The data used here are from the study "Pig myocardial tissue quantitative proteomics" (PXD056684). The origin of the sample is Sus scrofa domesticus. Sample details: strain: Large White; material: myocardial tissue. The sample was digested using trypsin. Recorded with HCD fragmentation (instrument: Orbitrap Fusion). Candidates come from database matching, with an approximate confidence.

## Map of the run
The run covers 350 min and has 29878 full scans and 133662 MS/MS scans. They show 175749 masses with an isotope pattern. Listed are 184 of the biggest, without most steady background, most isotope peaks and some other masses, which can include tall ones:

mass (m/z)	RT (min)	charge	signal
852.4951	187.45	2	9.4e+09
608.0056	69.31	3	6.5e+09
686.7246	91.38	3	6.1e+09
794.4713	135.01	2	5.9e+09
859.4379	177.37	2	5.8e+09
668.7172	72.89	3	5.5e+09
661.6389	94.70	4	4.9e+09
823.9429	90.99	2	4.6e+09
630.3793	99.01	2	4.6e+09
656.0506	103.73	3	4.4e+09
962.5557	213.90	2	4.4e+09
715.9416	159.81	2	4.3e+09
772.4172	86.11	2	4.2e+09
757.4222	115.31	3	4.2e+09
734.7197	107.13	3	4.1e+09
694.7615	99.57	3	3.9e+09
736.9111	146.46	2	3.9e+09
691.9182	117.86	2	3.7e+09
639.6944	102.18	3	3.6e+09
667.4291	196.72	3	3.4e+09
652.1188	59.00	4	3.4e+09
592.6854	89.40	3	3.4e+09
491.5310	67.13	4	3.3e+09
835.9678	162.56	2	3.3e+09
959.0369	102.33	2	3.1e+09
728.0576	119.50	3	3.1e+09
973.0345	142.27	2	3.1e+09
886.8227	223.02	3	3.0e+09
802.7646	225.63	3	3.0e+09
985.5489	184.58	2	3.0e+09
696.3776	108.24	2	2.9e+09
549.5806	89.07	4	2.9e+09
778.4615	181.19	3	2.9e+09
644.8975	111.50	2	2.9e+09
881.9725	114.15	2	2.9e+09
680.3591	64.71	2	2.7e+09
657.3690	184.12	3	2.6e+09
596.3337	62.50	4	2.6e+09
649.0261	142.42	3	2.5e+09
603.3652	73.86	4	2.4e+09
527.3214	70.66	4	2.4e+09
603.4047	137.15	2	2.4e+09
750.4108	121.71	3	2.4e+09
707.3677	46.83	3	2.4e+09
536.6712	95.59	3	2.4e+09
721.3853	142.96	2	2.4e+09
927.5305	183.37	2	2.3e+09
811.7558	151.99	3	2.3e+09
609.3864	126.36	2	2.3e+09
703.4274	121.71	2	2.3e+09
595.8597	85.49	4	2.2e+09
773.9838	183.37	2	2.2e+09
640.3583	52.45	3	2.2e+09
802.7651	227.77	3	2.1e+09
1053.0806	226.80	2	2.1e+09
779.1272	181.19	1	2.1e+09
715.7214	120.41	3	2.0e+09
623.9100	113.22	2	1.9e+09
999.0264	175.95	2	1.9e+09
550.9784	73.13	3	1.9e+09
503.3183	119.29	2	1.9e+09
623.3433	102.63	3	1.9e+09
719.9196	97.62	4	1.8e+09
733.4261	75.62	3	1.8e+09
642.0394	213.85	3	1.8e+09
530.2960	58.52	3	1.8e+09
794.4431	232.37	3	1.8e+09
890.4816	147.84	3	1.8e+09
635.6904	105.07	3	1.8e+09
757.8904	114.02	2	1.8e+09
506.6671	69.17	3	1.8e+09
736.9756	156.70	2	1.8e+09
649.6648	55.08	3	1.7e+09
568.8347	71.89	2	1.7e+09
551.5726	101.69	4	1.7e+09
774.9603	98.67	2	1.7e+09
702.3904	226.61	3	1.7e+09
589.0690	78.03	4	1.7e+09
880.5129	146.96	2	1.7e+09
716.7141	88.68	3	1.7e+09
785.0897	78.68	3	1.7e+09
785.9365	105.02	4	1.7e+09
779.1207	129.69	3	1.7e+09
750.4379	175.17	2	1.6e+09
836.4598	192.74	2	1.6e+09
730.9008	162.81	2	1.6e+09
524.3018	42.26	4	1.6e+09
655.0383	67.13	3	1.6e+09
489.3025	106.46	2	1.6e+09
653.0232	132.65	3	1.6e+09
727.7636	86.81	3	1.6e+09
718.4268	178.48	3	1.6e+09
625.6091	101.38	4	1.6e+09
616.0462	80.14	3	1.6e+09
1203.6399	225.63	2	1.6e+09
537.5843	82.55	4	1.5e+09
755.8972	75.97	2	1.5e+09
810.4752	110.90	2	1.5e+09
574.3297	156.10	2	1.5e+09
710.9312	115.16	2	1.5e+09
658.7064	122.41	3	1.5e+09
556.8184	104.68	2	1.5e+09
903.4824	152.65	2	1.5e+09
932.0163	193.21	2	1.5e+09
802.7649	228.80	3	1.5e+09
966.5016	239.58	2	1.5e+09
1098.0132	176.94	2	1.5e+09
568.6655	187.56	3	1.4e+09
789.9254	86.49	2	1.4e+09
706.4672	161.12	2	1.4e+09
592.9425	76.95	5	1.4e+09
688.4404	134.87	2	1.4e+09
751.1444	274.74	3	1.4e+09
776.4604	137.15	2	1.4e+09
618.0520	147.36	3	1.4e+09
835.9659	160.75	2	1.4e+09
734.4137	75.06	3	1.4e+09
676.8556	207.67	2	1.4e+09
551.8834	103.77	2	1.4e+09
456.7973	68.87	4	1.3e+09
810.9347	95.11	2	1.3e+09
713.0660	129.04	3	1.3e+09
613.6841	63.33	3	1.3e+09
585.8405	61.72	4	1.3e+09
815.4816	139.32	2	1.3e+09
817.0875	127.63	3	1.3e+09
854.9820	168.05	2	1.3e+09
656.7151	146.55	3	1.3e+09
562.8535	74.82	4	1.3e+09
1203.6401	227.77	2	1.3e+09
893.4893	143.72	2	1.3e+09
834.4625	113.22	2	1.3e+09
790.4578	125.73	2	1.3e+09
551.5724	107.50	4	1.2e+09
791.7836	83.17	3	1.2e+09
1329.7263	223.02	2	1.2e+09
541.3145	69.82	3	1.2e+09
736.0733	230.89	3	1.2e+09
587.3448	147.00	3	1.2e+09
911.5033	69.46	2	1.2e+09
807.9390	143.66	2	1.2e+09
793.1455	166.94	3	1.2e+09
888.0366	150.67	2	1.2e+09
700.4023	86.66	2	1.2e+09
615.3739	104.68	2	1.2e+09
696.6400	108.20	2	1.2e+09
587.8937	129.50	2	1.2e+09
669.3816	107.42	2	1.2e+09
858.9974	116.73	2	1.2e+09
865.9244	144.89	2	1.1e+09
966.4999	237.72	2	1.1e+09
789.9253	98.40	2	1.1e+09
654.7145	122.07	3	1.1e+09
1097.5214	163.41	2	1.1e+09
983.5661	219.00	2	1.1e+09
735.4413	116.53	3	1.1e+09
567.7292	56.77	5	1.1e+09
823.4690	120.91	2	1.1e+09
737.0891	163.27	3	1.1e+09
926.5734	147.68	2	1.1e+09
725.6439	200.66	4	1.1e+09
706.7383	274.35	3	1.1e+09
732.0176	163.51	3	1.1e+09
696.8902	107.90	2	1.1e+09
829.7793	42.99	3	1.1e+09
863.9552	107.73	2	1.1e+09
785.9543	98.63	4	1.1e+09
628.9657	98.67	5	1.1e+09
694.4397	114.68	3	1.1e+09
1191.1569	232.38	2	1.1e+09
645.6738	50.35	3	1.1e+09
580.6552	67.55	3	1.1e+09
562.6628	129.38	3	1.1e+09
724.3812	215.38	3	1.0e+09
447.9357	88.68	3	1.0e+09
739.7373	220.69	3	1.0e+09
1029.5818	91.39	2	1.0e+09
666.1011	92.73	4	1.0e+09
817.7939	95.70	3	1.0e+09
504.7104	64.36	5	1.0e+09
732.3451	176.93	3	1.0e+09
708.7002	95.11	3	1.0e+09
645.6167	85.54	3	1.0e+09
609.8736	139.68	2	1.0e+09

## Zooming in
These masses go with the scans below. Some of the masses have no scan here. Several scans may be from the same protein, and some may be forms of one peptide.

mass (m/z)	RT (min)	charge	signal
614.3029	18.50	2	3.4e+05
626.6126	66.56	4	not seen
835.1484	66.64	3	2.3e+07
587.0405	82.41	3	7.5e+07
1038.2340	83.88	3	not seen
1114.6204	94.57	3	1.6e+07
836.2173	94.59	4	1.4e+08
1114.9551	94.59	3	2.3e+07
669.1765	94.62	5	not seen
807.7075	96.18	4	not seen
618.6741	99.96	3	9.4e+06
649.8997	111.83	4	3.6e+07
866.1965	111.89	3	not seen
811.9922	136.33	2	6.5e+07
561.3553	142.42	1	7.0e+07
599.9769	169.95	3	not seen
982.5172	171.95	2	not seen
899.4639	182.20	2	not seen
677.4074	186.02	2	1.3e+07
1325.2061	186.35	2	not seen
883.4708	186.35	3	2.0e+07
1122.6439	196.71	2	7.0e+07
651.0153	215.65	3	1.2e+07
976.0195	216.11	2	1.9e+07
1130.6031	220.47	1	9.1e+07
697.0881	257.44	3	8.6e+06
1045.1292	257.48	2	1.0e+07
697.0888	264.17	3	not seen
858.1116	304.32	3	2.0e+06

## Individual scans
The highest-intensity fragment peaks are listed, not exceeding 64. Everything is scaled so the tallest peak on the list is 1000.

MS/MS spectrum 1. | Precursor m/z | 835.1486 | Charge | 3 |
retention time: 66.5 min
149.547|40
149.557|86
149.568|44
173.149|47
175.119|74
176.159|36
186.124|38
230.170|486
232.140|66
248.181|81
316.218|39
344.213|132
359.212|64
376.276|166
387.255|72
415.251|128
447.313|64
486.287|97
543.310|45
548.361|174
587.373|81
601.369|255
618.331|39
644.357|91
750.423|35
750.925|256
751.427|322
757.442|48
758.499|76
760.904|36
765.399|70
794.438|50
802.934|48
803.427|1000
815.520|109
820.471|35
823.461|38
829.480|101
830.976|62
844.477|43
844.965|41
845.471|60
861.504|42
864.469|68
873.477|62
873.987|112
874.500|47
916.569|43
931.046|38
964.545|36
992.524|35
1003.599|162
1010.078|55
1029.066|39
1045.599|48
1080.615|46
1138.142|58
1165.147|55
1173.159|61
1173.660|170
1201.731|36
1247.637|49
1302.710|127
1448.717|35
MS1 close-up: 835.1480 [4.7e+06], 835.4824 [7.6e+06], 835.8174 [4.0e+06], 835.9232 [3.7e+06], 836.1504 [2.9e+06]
Top hit: [TMT6plex]-NAAGTISK[TMT6plex]PSDSTGPITAK[TMT6plex]
Chance of being right: 99%
Source protein: Titin (A0A8D1CN76)
Peak labels:
376.276: y1
447.313: y2
548.361: y3
758.499: y5
815.520: y6
916.569: y7
1003.599: y8
1302.710: y11
1080.615: y18++
344.213: b1
415.251: b2
486.287: b3
543.310: b4
644.357: b5
757.442: b6
844.477: b7
1201.731: b8
601.369: b8++
750.925: b11++
794.438: b12++
844.965: b13++
873.477: b14++
1029.066: b17++
864.469: b14-H2O++
316.218: a1
387.255: a2
829.480: p-NH3+++
230.170: tag ion
751.427: b11++ M+1
845.471: b13++ M+1

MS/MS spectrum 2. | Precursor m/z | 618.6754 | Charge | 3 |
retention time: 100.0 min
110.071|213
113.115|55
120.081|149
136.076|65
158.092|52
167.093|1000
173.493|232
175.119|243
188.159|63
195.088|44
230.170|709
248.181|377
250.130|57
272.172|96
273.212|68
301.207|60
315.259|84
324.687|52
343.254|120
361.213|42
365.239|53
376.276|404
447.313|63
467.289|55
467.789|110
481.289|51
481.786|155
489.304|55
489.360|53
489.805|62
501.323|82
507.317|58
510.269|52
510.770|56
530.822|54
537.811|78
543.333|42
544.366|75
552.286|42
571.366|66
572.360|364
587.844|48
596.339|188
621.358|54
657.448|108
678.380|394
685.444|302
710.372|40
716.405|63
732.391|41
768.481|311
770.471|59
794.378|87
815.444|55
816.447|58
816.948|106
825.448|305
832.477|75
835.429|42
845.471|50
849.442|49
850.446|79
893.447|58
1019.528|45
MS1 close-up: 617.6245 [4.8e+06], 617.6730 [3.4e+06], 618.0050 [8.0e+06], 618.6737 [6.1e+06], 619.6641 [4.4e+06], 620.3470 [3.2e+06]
Top hit: [TMT6plex]-FRDTIVVNAGETFR
Chance of being right: 90%
Source protein: Titin (A0A8D1CN76)
Peak labels:
175.119: y1
794.378: y7
893.447: y8
324.687: b3++
481.289: b6++
530.822: b7++
587.844: b8++
158.092: y1-NH3
732.391: b4-NH3
845.471: b5-NH3
120.081: immonium F
230.170: tag ion

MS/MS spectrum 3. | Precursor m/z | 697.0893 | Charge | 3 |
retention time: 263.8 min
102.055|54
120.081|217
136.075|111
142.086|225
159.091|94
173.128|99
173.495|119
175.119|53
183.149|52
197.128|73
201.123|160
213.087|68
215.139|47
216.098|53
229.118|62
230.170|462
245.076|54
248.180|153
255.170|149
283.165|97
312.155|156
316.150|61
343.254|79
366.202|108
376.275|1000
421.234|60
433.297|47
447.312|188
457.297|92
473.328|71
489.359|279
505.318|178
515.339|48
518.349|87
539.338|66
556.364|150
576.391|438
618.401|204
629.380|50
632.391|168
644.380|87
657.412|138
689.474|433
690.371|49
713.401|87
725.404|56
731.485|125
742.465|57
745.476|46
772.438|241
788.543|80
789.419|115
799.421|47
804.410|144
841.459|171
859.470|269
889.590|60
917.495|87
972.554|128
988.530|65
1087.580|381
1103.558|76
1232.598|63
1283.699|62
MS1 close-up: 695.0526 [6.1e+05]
Top hit: [TMT6plex]-INVTDSLDLTVLSIK[TMT6plex]
Chance of being right: 99%
Source protein: Titin (A0A8D1CN76)
Peak labels:
376.275: y1
489.359: y2
576.391: y3
689.474: y4
788.543: y5
889.590: y6
343.254: b1
457.297: b2
556.364: b3
657.412: b4
772.438: b5
859.470: b6
972.554: b7
1087.580: b8
539.338: b3-NH3
841.459: b6-H2O
1283.699: b10-H2O
173.128: internal VT-CO
197.128: internal LT-H2O
201.123: internal VT
215.139: internal LT
229.118: internal LD
316.150: internal VTD
230.170: tag ion

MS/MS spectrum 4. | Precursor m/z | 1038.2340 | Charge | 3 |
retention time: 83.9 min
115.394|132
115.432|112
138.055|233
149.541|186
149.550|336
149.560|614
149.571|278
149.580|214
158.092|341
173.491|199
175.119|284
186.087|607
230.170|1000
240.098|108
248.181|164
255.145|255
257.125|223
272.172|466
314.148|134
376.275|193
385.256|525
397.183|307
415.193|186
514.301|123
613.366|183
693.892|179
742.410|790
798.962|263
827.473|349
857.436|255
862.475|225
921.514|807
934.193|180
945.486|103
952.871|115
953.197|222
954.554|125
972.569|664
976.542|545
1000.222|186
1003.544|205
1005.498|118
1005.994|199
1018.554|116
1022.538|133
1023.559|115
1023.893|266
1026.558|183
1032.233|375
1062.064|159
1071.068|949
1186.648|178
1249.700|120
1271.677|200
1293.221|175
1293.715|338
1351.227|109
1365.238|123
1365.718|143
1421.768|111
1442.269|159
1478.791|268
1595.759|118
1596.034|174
Top hit: NAAGTISK[TMT6plex]PSDSTGPITAK[TMT6plex]DEVELPR
Chance of being right: 99%
Source protein: Titin (A0A8D1CN76)
Peak labels:
175.119: y1
272.172: y2
385.256: y3
514.301: y4
613.366: y5
742.410: y6
857.436: y7
693.892: y10++
798.962: y12++
827.473: y13++
921.514: y15++
1022.538: y17++
1071.068: y18++
1249.700: y19++
1293.221: y20++
976.542: y24+++
1000.222: y25+++
186.087: b2
257.125: b3
314.148: b4
415.193: b5
972.569: b8
1271.677: b11
255.145: y2-NH3
1062.064: y18-H2O++
240.098: b3-NH3
397.183: b5-H2O
954.554: b8-H2O
158.092: a2
1032.233: p-H2O+++
230.170: tag ion
1293.715: y20++ M+1

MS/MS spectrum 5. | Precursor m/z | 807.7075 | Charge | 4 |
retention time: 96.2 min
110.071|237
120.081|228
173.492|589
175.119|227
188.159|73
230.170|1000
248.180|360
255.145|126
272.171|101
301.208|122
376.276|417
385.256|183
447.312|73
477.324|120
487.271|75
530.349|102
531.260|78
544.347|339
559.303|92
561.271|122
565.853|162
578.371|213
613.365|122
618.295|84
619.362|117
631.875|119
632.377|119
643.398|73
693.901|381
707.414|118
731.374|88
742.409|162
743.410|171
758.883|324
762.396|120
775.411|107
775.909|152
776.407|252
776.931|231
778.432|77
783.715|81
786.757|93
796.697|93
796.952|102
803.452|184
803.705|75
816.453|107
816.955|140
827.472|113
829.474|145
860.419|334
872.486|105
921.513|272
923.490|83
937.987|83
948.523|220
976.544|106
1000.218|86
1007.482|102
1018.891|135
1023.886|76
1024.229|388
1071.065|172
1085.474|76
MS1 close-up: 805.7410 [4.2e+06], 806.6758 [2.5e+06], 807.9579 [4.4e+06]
Relative to scan 4, this peptide measures about 115.12 Da heavier. Shared peaks include that scan's y1, y2, y3, y5, y6, y13++, y18++ and y24+++. Moved by the same mass: scan 4's b2 to 301.208 (b1 here).
Top hit: [TMT6plex]-AAGTISK[TMT6plex]PSDSTGPITAK[TMT6plex]DEVELPR
Chance of being right: 99%
Source protein: Titin (A0A8D1CN76)
Peak labels:
175.119: y1
272.171: y2
385.256: y3
613.365: y5
742.409: y6
827.472: y13++
1071.065: y18++
976.544: y24+++
301.208: b1
643.398: b5
544.347: b7++
693.901: b10++
816.453: b13++
921.513: b15++
829.474: b19+++
872.486: b20+++
948.523: b22+++
255.145: y2-NH3
803.452: p-NH3++++
530.349: internal TAK[TMT6plex]
230.170: tag ion
803.705: p-NH3++++ M+1
816.955: b13++ M+1

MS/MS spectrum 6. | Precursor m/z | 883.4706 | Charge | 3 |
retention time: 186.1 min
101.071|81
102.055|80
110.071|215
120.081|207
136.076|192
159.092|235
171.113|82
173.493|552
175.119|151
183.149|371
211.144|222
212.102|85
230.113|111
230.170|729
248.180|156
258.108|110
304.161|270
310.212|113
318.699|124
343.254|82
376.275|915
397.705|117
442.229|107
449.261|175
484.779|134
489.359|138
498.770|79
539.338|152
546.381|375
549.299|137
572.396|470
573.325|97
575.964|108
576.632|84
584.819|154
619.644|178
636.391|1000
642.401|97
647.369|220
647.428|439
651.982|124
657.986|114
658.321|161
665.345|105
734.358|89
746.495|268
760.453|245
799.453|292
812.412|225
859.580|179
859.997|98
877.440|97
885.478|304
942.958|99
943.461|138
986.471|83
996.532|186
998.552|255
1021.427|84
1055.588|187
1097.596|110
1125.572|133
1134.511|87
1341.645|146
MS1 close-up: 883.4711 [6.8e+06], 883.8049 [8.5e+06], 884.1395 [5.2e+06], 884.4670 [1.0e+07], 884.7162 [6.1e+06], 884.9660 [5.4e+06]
Top hit: [TMT6plex]-YGQSFALESEPIVAQYPYK[TMT6plex]
Chance of being right: 99%
Source protein: Titin (A0A8D1CN76)
Peak labels:
376.275: y1
539.338: y2
636.391: y3
318.699: y3++
799.453: y4
998.552: y6
665.345: b4
812.412: b5
996.532: b7
1125.572: b8
1341.645: b10
310.212: internal PIV
101.071: immonium Q
102.055: immonium E
120.081: immonium F
136.076: immonium Y
230.170: tag ion

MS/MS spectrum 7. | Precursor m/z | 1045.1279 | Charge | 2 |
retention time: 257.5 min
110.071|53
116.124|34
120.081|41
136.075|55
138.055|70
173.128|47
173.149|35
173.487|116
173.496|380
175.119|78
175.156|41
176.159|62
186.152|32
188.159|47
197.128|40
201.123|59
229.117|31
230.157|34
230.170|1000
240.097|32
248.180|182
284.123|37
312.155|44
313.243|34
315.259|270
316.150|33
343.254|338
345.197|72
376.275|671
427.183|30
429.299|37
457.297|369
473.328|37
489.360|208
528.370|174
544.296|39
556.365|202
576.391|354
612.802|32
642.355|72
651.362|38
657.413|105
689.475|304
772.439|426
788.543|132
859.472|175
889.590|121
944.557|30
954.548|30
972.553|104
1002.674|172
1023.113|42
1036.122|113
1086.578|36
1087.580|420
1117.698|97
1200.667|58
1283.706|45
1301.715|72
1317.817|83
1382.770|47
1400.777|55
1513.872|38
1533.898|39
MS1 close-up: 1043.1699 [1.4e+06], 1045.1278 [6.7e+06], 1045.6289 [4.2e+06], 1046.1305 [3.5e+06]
The same neutral mass as scan 3, at another charge, but 6 min earlier. Shared peaks include that scan's b7, b8, y1, y2, y3, y4, y5 and y6.
Top hit: [TMT6plex]-INVTDSLDLTVLSIK[TMT6plex]
Chance of being right: 99%
Source protein: Titin (A0A8D1CN76)
Peak labels:
376.275: y1
489.360: y2
576.391: y3
689.475: y4
788.543: y5
889.590: y6
1002.674: y7
1117.698: y8
1317.817: y10
1533.898: y12
343.254: b1
457.297: b2
556.365: b3
657.413: b4
772.439: b5
859.472: b6
972.553: b7
1087.580: b8
1200.667: b9
1301.715: b10
1400.777: b11
1513.872: b12
954.548: b7-H2O
1283.706: b10-H2O
1382.770: b11-H2O
315.259: a1
429.299: a2
528.370: a3
944.557: a7
1036.122: p-H2O++
173.128: internal VT-CO
201.123: internal VT
229.117: internal LD
316.150: internal VTD
230.170: tag ion

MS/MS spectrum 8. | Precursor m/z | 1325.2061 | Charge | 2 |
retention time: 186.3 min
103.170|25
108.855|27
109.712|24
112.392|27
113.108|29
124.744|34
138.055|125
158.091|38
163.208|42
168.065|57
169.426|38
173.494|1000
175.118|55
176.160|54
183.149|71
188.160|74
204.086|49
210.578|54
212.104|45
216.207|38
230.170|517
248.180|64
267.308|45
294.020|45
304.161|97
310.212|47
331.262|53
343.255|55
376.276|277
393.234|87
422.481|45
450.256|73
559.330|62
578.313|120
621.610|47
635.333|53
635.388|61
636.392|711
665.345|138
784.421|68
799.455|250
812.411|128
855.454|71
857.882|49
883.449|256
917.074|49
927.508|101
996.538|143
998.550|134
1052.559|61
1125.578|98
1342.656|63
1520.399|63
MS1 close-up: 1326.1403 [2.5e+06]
Top hit: [TMT6plex]-YGQSFALESEPIVAQYPYK[TMT6plex] as its M+1 isotope
Chance of being right: 99%
Source protein: Titin (A0A8D1CN76)
Peak labels:
376.276: y1
636.392: y3
799.455: y4
927.508: y5
998.550: y6
393.234: b1
450.256: b2
578.313: b3
665.345: b4
812.411: b5
883.449: b6
996.538: b7
1125.578: b8
784.421: a5
855.454: a6
310.212: internal PIV
230.170: tag ion

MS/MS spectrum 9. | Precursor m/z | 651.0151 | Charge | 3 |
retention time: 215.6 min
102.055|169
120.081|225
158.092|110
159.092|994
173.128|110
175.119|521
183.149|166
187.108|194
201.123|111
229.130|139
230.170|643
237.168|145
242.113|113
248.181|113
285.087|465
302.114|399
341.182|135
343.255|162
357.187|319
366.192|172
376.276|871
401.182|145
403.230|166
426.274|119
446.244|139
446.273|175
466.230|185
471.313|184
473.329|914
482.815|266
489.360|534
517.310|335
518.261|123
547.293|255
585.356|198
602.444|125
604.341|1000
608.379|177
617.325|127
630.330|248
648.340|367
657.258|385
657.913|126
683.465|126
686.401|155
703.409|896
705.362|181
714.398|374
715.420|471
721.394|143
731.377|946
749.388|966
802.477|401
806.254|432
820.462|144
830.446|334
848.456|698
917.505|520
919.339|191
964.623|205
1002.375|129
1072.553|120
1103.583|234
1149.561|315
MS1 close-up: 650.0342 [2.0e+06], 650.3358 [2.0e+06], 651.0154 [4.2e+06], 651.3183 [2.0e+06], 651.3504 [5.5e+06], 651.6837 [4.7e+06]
Top hit: [TMT6plex]-DTTTTVWDVVSATVAR
Chance of being right: 99%
Source protein: Titin (A0A8D1CN76)
Peak labels:
175.119: y1
446.273: y4
517.310: y5
604.341: y6
703.409: y7
802.477: y8
917.505: y9
1103.583: y10
446.244: b2
547.293: b3
648.340: b4
749.388: b5
848.456: b6
1149.561: b8
158.092: y1-NH3
229.130: y2-NH3
630.330: b4-H2O
731.377: b5-H2O
830.446: b6-H2O
721.394: a5
820.462: a6
173.128: internal TV-CO
187.108: internal VS
201.123: internal TV
302.114: internal WD
401.182: internal VWD
159.092: immonium W
230.170: tag ion

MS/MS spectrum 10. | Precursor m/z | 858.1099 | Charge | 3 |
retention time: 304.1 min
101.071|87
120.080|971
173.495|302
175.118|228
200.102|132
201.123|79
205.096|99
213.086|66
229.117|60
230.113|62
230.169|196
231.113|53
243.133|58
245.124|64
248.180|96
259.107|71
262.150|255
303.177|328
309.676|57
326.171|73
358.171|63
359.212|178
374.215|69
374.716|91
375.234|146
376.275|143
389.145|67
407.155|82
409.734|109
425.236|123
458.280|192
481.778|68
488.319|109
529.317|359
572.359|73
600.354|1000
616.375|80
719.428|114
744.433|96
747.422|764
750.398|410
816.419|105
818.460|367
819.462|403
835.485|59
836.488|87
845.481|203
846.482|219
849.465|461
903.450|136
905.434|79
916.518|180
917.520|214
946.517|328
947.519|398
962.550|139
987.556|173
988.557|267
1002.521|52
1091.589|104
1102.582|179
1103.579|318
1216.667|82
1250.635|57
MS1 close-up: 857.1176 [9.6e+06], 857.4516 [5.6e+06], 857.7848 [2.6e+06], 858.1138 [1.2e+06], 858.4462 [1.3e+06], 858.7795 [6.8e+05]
Top hit: no reliable match

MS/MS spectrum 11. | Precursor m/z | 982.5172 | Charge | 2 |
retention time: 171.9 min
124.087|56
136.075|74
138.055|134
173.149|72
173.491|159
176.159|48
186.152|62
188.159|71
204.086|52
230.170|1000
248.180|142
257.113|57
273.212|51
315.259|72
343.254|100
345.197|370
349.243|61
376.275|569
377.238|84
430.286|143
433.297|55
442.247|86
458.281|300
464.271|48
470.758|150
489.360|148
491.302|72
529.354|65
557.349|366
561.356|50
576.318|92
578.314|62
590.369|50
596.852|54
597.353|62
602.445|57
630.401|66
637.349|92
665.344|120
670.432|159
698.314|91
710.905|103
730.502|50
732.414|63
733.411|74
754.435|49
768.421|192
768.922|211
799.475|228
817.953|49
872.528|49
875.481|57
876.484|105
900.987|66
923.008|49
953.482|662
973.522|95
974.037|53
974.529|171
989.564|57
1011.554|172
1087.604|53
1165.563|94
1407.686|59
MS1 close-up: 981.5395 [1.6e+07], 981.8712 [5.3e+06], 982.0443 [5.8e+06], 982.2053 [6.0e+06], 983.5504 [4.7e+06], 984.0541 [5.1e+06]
Top hit: [TMT6plex]-DLVIEPDVRPGFNTY
Chance of being right: 99%
Source protein: Titin (A0A8D1CN76)
Peak labels:
698.314: y6
953.482: y8
1165.563: y10
1407.686: y12
345.197: b1
458.281: b2
557.349: b3
670.432: b4
799.475: b5
1011.554: b7
710.905: b11++
430.286: a2
529.354: a3
973.522: p-H2O++
136.075: immonium Y
230.170: tag ion

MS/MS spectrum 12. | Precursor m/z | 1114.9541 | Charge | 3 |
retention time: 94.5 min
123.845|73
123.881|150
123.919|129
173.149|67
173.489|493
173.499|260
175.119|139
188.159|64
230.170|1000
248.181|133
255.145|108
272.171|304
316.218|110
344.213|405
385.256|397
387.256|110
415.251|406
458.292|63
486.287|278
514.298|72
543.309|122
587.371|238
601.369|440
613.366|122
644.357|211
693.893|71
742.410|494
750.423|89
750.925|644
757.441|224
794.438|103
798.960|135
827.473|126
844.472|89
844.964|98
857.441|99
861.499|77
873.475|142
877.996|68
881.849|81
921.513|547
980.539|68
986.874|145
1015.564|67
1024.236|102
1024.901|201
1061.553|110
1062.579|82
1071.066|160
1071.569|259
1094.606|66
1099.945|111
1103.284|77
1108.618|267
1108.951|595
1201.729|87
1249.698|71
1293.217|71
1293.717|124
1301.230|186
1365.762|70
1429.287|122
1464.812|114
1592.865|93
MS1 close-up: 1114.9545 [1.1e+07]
Top hit: [TMT6plex]-NAAGTISK[TMT6plex]PSDSTGPITAK[TMT6plex]DEVELPR as its M+1 isotope
Chance of being right: 99%
Source protein: Titin (A0A8D1CN76)
Peak labels:
175.119: y1
272.171: y2
385.256: y3
514.298: y4
613.366: y5
742.410: y6
857.441: y7
693.893: y10++
798.960: y12++
827.473: y13++
877.996: y14++
921.513: y15++
1071.066: y18++
1249.698: y19++
1293.217: y20++
344.213: b1
415.251: b2
486.287: b3
543.309: b4
644.357: b5
757.441: b6
844.472: b7
1201.729: b8
601.369: b8++
750.925: b11++
794.438: b12++
844.964: b13++
873.475: b14++
255.145: y2-NH3
316.218: a1
387.256: a2
458.292: a3
1108.618: p-H2O+++
1108.951: p-NH3+++
230.170: tag ion
1071.569: y18++ M+1
1293.717: y20++ M+1

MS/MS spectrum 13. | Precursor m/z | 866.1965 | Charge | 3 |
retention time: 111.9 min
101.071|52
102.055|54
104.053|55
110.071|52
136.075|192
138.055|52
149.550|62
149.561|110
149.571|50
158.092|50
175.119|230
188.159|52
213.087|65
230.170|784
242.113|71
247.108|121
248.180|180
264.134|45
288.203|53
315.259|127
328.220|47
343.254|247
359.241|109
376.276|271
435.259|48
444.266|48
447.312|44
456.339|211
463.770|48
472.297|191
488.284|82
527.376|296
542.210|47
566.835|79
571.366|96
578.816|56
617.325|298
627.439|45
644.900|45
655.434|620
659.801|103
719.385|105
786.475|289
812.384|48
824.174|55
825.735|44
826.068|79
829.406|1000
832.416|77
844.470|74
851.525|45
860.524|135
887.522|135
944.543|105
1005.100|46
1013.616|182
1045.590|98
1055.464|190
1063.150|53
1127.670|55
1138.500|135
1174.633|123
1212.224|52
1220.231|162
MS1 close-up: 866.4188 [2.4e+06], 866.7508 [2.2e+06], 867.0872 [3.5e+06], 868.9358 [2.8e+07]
Top hit: [TMT6plex]-IEVPVSGRPK[TMT6plex]PTITWTK[TMT6plex]
Chance of being right: 90%
Source protein: Titin (A0A8D1CN76)
Peak labels:
376.276: y1
1013.616: y14++
1063.150: y15++
1127.670: y16++
343.254: b1
472.297: b2
571.366: b3
860.524: b12++
1005.100: y14-NH3++
851.525: b12-H2O++
315.259: a1
102.055: immonium E
230.170: tag ion

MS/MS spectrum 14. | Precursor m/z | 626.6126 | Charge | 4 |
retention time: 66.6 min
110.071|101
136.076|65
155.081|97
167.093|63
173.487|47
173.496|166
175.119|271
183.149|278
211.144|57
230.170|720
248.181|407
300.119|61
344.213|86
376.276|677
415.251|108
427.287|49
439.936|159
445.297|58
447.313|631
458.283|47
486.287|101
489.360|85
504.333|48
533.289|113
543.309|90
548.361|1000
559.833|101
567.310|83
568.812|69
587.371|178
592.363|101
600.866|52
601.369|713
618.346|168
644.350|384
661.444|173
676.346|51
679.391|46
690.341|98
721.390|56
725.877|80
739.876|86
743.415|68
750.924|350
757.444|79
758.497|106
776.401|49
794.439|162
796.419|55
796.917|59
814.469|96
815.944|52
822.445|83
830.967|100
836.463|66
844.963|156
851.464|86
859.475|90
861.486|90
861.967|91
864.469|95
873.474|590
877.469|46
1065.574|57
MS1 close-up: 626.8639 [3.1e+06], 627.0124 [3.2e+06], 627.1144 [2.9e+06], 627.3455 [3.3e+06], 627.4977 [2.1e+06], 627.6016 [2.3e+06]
Same neutral mass as scan 1, in a different charge state and at about the same time. Recurring here: scan 1's b11++, b12++, b13++, b14++, y1, y2, y3 and y5.
Top hit: [TMT6plex]-NAAGTISK[TMT6plex]PSDSTGPITAK[TMT6plex]
Chance of being right: 99%
Source protein: Titin (A0A8D1CN76)
Peak labels:
376.276: y1
447.313: y2
548.361: y3
661.444: y4
758.497: y5
344.213: b1
415.251: b2
486.287: b3
543.309: b4
644.350: b5
757.444: b6
601.369: b8++
750.924: b11++
794.439: b12++
844.963: b13++
873.474: b14++
592.363: b8-H2O++
864.469: b14-H2O++
155.081: internal GP
183.149: internal PI-CO
211.144: internal PI
300.119: internal PSD
427.287: internal SK[TMT6plex]-H2O
445.297: internal SK[TMT6plex]
230.170: tag ion

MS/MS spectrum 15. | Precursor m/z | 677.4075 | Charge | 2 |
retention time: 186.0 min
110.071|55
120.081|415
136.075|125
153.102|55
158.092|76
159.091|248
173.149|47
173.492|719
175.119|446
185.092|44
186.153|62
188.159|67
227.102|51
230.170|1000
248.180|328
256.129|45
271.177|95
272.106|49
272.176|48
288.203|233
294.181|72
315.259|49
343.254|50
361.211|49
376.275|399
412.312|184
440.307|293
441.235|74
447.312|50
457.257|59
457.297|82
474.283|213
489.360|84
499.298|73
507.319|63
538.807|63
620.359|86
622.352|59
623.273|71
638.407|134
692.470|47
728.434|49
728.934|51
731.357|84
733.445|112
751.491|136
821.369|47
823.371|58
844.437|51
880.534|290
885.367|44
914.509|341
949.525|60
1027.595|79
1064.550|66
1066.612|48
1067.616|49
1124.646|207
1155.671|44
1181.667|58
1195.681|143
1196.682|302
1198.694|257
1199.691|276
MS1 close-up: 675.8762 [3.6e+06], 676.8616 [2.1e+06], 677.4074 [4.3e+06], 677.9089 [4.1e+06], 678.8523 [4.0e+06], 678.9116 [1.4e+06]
Top hit: [TMT6plex]-PLPTIEWLR
Chance of being right: 99%
Source protein: Titin (A0A8D1CN76)
Peak labels:
175.119: y1
288.203: y2
474.283: y3
914.509: y7
1027.595: y8
440.307: b2
638.407: b4
751.491: b5
880.534: b6
1066.612: b7
158.092: y1-NH3
271.177: y2-NH3
457.257: y3-NH3
412.312: a2
441.235: internal PTIE
159.091: immonium W
230.170: tag ion
1067.616: b7 M+1

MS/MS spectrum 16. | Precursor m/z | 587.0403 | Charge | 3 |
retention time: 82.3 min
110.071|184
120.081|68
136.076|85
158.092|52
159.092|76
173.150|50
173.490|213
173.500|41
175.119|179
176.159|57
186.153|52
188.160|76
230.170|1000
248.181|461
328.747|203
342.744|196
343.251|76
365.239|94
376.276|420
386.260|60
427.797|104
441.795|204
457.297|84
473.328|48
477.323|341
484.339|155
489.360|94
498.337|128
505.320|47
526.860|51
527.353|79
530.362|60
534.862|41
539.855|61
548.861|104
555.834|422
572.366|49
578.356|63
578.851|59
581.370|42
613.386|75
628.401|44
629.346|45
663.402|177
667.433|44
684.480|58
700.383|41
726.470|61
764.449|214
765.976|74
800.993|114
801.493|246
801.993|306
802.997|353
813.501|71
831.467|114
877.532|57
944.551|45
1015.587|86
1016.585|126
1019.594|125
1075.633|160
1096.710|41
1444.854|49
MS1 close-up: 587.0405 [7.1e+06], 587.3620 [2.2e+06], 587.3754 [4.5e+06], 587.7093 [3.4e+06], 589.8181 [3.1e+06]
Top hit: [TMT6plex]-PK[TMT6plex]PTITWTK[TMT6plex]
Chance of being right: 99%
Source protein: Titin (A0A8D1CN76)
Peak labels:
376.276: y1
477.323: y2
663.402: y3
764.449: y4
877.532: y5
1075.633: y7
684.480: b2
342.744: b2++
441.795: b4++
498.337: b5++
1096.710: b6
548.861: b6++
539.855: b6-H2O++
581.370: p-NH3+++
159.092: immonium W
230.170: tag ion

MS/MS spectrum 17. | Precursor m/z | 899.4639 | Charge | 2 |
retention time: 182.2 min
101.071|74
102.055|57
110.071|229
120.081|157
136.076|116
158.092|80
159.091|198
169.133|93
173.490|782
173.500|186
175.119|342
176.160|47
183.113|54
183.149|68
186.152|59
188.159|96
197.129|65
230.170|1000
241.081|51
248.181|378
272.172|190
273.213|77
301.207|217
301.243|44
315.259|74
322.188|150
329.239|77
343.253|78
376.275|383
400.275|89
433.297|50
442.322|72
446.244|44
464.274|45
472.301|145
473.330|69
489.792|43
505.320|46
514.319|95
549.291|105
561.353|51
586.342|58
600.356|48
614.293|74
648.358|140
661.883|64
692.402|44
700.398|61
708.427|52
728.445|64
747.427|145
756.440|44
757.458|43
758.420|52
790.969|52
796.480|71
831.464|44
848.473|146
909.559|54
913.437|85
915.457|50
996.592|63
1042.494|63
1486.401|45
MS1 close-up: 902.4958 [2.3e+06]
Top hit: [TMT6plex]-AVNLEEGIEYEFR
Chance of being right: 99%
Source protein: Titin (A0A8D1CN76)
Peak labels:
175.119: y1
322.188: y2
614.293: y4
913.437: y7
301.207: b1
400.275: b2
514.319: b3
756.440: b5
158.092: y1-NH3
273.213: a1
728.445: a5
102.055: immonium E
120.081: immonium F
136.076: immonium Y
230.170: tag ion

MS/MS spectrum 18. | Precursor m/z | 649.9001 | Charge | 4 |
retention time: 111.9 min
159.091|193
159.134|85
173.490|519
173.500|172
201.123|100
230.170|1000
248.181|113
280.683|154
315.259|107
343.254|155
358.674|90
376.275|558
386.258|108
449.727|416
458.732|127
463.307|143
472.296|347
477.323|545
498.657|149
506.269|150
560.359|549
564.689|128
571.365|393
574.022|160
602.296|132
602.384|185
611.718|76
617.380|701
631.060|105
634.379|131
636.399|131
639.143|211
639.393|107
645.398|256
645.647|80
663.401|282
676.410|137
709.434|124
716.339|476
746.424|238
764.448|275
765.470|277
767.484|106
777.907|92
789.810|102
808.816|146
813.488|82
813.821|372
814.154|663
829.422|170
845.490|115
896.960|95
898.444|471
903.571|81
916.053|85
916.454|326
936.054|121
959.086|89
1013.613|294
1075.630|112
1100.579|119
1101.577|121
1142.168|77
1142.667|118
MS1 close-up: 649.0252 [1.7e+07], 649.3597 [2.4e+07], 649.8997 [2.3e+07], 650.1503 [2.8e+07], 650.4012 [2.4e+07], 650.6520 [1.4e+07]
The same neutral mass as scan 13, in a different charge state and at about the same time. Shared peaks include that scan's b1, b2, b3, y1 and y14++.
Top hit: [TMT6plex]-IEVPVSGRPK[TMT6plex]PTITWTK[TMT6plex]
Chance of being right: 99%
Source protein: Titin (A0A8D1CN76)
Peak labels:
376.275: y1
477.323: y2
663.401: y3
764.448: y4
1075.630: y7
765.470: y9++
1013.613: y14++
343.254: b1
472.296: b2
571.365: b3
767.484: b5
574.022: b12+++
611.718: b13+++
645.398: b14+++
959.086: b14-NH3++
315.259: a1
645.647: p-NH3++++
159.091: immonium W
230.170: tag ion
Likely co-fragmented peptide: [TMT6plex]-DAGEGGLSLAVEGPSK[TMT6plex], charge 3, m/z 649.03; its peaks: y2 463.307, y3 560.359, b4 602.296, y4 617.380, b6 716.339, y5 746.424, b7 829.422, y6 845.490, b8 916.454, b10 1100.579

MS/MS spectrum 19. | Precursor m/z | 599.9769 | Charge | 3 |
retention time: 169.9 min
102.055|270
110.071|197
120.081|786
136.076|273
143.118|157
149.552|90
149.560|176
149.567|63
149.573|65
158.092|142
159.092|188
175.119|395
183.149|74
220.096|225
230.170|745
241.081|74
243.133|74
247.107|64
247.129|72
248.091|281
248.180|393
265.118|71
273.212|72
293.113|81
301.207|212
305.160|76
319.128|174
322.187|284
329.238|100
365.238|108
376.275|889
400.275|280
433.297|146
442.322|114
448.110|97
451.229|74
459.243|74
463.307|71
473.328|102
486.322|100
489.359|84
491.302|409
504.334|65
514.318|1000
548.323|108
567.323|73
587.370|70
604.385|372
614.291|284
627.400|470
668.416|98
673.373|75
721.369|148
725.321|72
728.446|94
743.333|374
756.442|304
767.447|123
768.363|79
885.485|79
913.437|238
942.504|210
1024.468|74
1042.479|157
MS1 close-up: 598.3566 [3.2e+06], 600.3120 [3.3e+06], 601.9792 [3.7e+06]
Same neutral mass as scan 17, in a different charge state, but 12 min earlier. Recurring here: scan 17's b1, b2, b3, b5, y1, y2, y4 and y7.
Top hit: [TMT6plex]-AVNLEEGIEYEFR
Chance of being right: 99%
Source protein: Titin (A0A8D1CN76)
Peak labels:
175.119: y1
322.187: y2
451.229: y3
614.291: y4
743.333: y5
913.437: y7
1042.479: y8
301.207: b1
400.275: b2
514.318: b3
627.400: b4
756.442: b5
885.485: b6
942.504: b7
158.092: y1-NH3
305.160: y2-NH3
725.321: y5-H2O
1024.468: y8-H2O
273.212: a1
486.322: a3
728.446: a5
243.133: internal LE
265.118: internal EY-CO
293.113: internal EY
102.055: immonium E
120.081: immonium F
136.076: immonium Y
230.170: tag ion

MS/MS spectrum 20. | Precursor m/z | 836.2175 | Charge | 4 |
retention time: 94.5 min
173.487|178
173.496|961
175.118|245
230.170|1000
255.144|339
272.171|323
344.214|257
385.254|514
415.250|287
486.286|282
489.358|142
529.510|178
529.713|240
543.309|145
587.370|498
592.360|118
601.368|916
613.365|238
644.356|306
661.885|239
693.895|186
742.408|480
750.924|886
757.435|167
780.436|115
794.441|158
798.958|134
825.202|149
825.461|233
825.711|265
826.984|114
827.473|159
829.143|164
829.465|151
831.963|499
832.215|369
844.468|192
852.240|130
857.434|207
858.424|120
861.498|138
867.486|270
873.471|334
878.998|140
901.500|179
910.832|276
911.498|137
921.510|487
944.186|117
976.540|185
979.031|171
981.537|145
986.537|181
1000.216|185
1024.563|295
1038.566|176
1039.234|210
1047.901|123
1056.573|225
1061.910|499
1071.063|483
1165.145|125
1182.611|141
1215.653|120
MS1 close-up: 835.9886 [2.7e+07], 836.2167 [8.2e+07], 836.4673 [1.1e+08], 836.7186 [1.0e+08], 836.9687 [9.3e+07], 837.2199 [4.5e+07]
Compared with scan 4, the neutral mass is about 229.16 Da heavier. Recurring here: that scan's y7, y10++, y12++, y13++, y15++, y18++, y24+++ and y25+++. Moved by the same mass: scan 4's b2 to 415.250, b3 to 486.286, b4 to 543.309, b5 to 644.356.
Top hit: [TMT6plex]-NAAGTISK[TMT6plex]PSDSTGPITAK[TMT6plex]DEVELPR
Chance of being right: 99%
Source protein: Titin (A0A8D1CN76)
Peak labels:
175.118: y1
272.171: y2
385.254: y3
613.365: y5
742.408: y6
857.434: y7
693.895: y10++
798.958: y12++
827.473: y13++
921.510: y15++
979.031: y16++
1071.063: y18++
976.540: y24+++
1000.216: y25+++
344.214: b1
415.250: b2
486.286: b3
543.309: b4
644.356: b5
757.435: b6
844.468: b7
601.368: b8++
750.924: b11++
794.441: b12++
873.471: b14++
829.143: b19+++
867.486: b20+++
986.537: b23+++
1056.573: b25+++
255.144: y2-NH3
592.360: b8-H2O++
831.963: p-NH3++++
230.170: tag ion
832.215: p-NH3++++ M+1

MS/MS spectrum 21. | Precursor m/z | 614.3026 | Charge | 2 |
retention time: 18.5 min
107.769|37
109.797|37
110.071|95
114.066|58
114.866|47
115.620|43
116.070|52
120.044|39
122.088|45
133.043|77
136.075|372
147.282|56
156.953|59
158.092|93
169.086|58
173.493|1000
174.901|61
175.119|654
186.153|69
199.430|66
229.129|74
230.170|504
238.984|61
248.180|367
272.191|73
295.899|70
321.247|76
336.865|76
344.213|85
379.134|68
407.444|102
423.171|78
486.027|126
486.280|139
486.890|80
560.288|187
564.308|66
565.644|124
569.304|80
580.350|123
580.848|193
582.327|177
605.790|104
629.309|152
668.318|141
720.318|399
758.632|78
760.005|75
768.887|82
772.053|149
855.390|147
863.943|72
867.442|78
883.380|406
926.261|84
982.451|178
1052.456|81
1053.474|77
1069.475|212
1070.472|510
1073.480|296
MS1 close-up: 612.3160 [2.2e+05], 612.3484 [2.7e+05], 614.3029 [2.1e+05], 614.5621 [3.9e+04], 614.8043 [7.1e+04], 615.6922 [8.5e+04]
Top hit: [TMT6plex]-NSEC[Carbamidomethyl]YVAR
Chance of being right: 99%
Source protein: Titin (A0A8D1CN76)
Peak labels:
175.119: y1
668.318: y5
344.213: b1
560.288: b3
720.318: b4
883.380: b5
982.451: b6
158.092: y1-NH3
229.129: y2-NH3
855.390: a5
605.790: p-NH3++
423.171: internal C[Carbamidomethyl]YV
133.043: immonium C(cam)
136.075: immonium Y
230.170: tag ion

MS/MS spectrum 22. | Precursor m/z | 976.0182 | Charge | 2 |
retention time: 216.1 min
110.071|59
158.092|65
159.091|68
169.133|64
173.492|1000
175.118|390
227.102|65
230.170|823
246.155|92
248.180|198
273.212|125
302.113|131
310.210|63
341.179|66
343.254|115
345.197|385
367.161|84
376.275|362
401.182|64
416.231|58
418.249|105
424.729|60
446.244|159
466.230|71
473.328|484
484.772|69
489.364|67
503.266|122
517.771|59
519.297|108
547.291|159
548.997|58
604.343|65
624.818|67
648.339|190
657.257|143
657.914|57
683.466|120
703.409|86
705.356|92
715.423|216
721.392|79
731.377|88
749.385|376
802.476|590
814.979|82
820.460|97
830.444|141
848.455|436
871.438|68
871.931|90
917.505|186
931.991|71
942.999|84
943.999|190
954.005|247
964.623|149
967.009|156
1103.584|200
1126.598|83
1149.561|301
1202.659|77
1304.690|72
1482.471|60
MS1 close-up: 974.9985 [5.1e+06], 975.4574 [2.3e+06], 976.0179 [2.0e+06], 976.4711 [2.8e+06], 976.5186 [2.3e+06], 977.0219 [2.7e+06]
Same neutral mass as scan 9, at another charge and at about the same time. Shared peaks include scan 9's b6, b8, y1, y6, y7, y8, y9 and y10.
Top hit: [TMT6plex]-DTTTTVWDVVSATVAR
Chance of being right: 99%
Source protein: Titin (A0A8D1CN76)
Peak labels:
175.118: y1
246.155: y2
604.343: y6
703.409: y7
802.476: y8
917.505: y9
1103.584: y10
1202.659: y11
345.197: b1
446.244: b2
547.291: b3
648.339: b4
749.385: b5
848.455: b6
1149.561: b8
158.092: y1-NH3
731.377: b5-H2O
830.444: b6-H2O
418.249: a2
519.297: a3
721.392: a5
820.460: a6
967.009: p-H2O++
302.113: internal WD
401.182: internal VWD
159.091: immonium W
230.170: tag ion

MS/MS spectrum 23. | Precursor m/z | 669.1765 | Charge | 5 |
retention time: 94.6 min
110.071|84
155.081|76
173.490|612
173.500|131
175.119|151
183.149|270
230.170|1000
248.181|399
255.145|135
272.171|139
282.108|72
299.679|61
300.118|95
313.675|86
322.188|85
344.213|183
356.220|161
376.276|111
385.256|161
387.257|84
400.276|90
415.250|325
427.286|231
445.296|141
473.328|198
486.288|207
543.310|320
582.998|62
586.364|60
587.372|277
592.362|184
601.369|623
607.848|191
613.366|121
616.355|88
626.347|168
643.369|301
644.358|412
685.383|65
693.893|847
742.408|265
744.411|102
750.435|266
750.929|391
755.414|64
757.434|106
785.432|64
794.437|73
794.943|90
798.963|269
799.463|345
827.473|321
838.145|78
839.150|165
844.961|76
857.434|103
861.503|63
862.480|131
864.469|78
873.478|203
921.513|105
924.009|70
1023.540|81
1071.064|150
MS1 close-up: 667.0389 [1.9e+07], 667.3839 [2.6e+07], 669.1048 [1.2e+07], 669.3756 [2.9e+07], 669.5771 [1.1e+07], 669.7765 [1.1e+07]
Same neutral mass as scan 20, at another charge and at about the same time. The peaks in common include that scan's y5, y6, y7, y10++, y12++, y13++, y15++ and y18++.
Top hit: [TMT6plex]-NAAGTISK[TMT6plex]PSDSTGPITAK[TMT6plex]DEVELPR
Chance of being right: 99%
Source protein: Titin (A0A8D1CN76)
Peak labels:
175.119: y1
272.171: y2
385.256: y3
613.366: y5
742.408: y6
857.434: y7
607.848: y8++
643.369: y9++
693.893: y10++
750.435: y11++
798.963: y12++
827.473: y13++
921.513: y15++
1071.064: y18++
862.480: y20+++
344.213: b1
415.250: b2
486.288: b3
543.310: b4
644.358: b5
757.434: b6
601.369: b8++
750.929: b11++
794.437: b12++
844.961: b13++
873.478: b14++
255.145: y2-NH3
685.383: y10-NH3++
626.347: b5-H2O
592.362: b8-H2O++
785.432: b12-H2O++
864.469: b14-H2O++
387.257: a2
155.081: internal GP
282.108: internal PSD-H2O
300.118: internal PSD
427.286: internal SK[TMT6plex]-H2O
445.296: internal SK[TMT6plex]
230.170: tag ion
794.943: b12++ M+1
799.463: y12++ M+1

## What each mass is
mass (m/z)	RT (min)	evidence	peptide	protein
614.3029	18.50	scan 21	[TMT6plex]-NSEC[Carbamidomethyl]YVAR	Titin (A0A8D1CN76)
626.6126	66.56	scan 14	[TMT6plex]-NAAGTISK[TMT6plex]PSDSTGPITAK[TMT6plex]	Titin (A0A8D1CN76)
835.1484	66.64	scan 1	[TMT6plex]-NAAGTISK[TMT6plex]PSDSTGPITAK[TMT6plex]	Titin (A0A8D1CN76)
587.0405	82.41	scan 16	[TMT6plex]-PK[TMT6plex]PTITWTK[TMT6plex]	Titin (A0A8D1CN76)
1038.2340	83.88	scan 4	NAAGTISK[TMT6plex]PSDSTGPITAK[TMT6plex]DEVELPR	Titin (A0A8D1CN76)
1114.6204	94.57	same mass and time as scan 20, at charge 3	[TMT6plex]-NAAGTISK[TMT6plex]PSDSTGPITAK[TMT6plex]DEVELPR	Titin (A0A8D1CN76)
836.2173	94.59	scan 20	[TMT6plex]-NAAGTISK[TMT6plex]PSDSTGPITAK[TMT6plex]DEVELPR	Titin (A0A8D1CN76)
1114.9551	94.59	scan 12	[TMT6plex]-NAAGTISK[TMT6plex]PSDSTGPITAK[TMT6plex]DEVELPR as its M+1 isotope	Titin (A0A8D1CN76)
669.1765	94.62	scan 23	[TMT6plex]-NAAGTISK[TMT6plex]PSDSTGPITAK[TMT6plex]DEVELPR	Titin (A0A8D1CN76)
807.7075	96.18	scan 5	[TMT6plex]-AAGTISK[TMT6plex]PSDSTGPITAK[TMT6plex]DEVELPR	Titin (A0A8D1CN76)
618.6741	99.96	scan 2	[TMT6plex]-FRDTIVVNAGETFR	Titin (A0A8D1CN76)
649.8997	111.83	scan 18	[TMT6plex]-IEVPVSGRPK[TMT6plex]PTITWTK[TMT6plex]	Titin (A0A8D1CN76)
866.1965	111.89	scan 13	[TMT6plex]-IEVPVSGRPK[TMT6plex]PTITWTK[TMT6plex]	Titin (A0A8D1CN76)
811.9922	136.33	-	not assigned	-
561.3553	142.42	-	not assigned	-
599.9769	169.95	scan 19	[TMT6plex]-AVNLEEGIEYEFR	Titin (A0A8D1CN76)
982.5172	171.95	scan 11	[TMT6plex]-DLVIEPDVRPGFNTY	Titin (A0A8D1CN76)
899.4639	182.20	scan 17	[TMT6plex]-AVNLEEGIEYEFR	Titin (A0A8D1CN76)
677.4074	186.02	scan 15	[TMT6plex]-PLPTIEWLR	Titin (A0A8D1CN76)
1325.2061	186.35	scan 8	[TMT6plex]-YGQSFALESEPIVAQYPYK[TMT6plex] as its M+1 isotope	Titin (A0A8D1CN76)
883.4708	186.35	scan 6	[TMT6plex]-YGQSFALESEPIVAQYPYK[TMT6plex]	Titin (A0A8D1CN76)
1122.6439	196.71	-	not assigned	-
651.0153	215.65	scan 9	[TMT6plex]-DTTTTVWDVVSATVAR	Titin (A0A8D1CN76)
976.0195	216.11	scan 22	[TMT6plex]-DTTTTVWDVVSATVAR	Titin (A0A8D1CN76)
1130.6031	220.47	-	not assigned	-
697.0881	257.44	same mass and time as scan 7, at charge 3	[TMT6plex]-INVTDSLDLTVLSIK[TMT6plex]	Titin (A0A8D1CN76)
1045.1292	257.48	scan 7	[TMT6plex]-INVTDSLDLTVLSIK[TMT6plex]	Titin (A0A8D1CN76)
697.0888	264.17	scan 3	[TMT6plex]-INVTDSLDLTVLSIK[TMT6plex]	Titin (A0A8D1CN76)
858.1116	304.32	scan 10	not assigned	-

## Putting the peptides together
- Scans 1, 2, 3, 4, 5, 6, 7, 8, 9, 11, 12, 13, 14, 15, 16, 17, 18, 19, 20, 21, 22 and 23: 13 peptides of Titin (A0A8D1CN76). These scans cover residues 16822-16836, 16846-16862, 16873-16887, 16961-16976, 17000-17018, 17081-17093, 17108-17115, 17196-17221, 17228-17241 and 17250-17258 of its 27023 residues.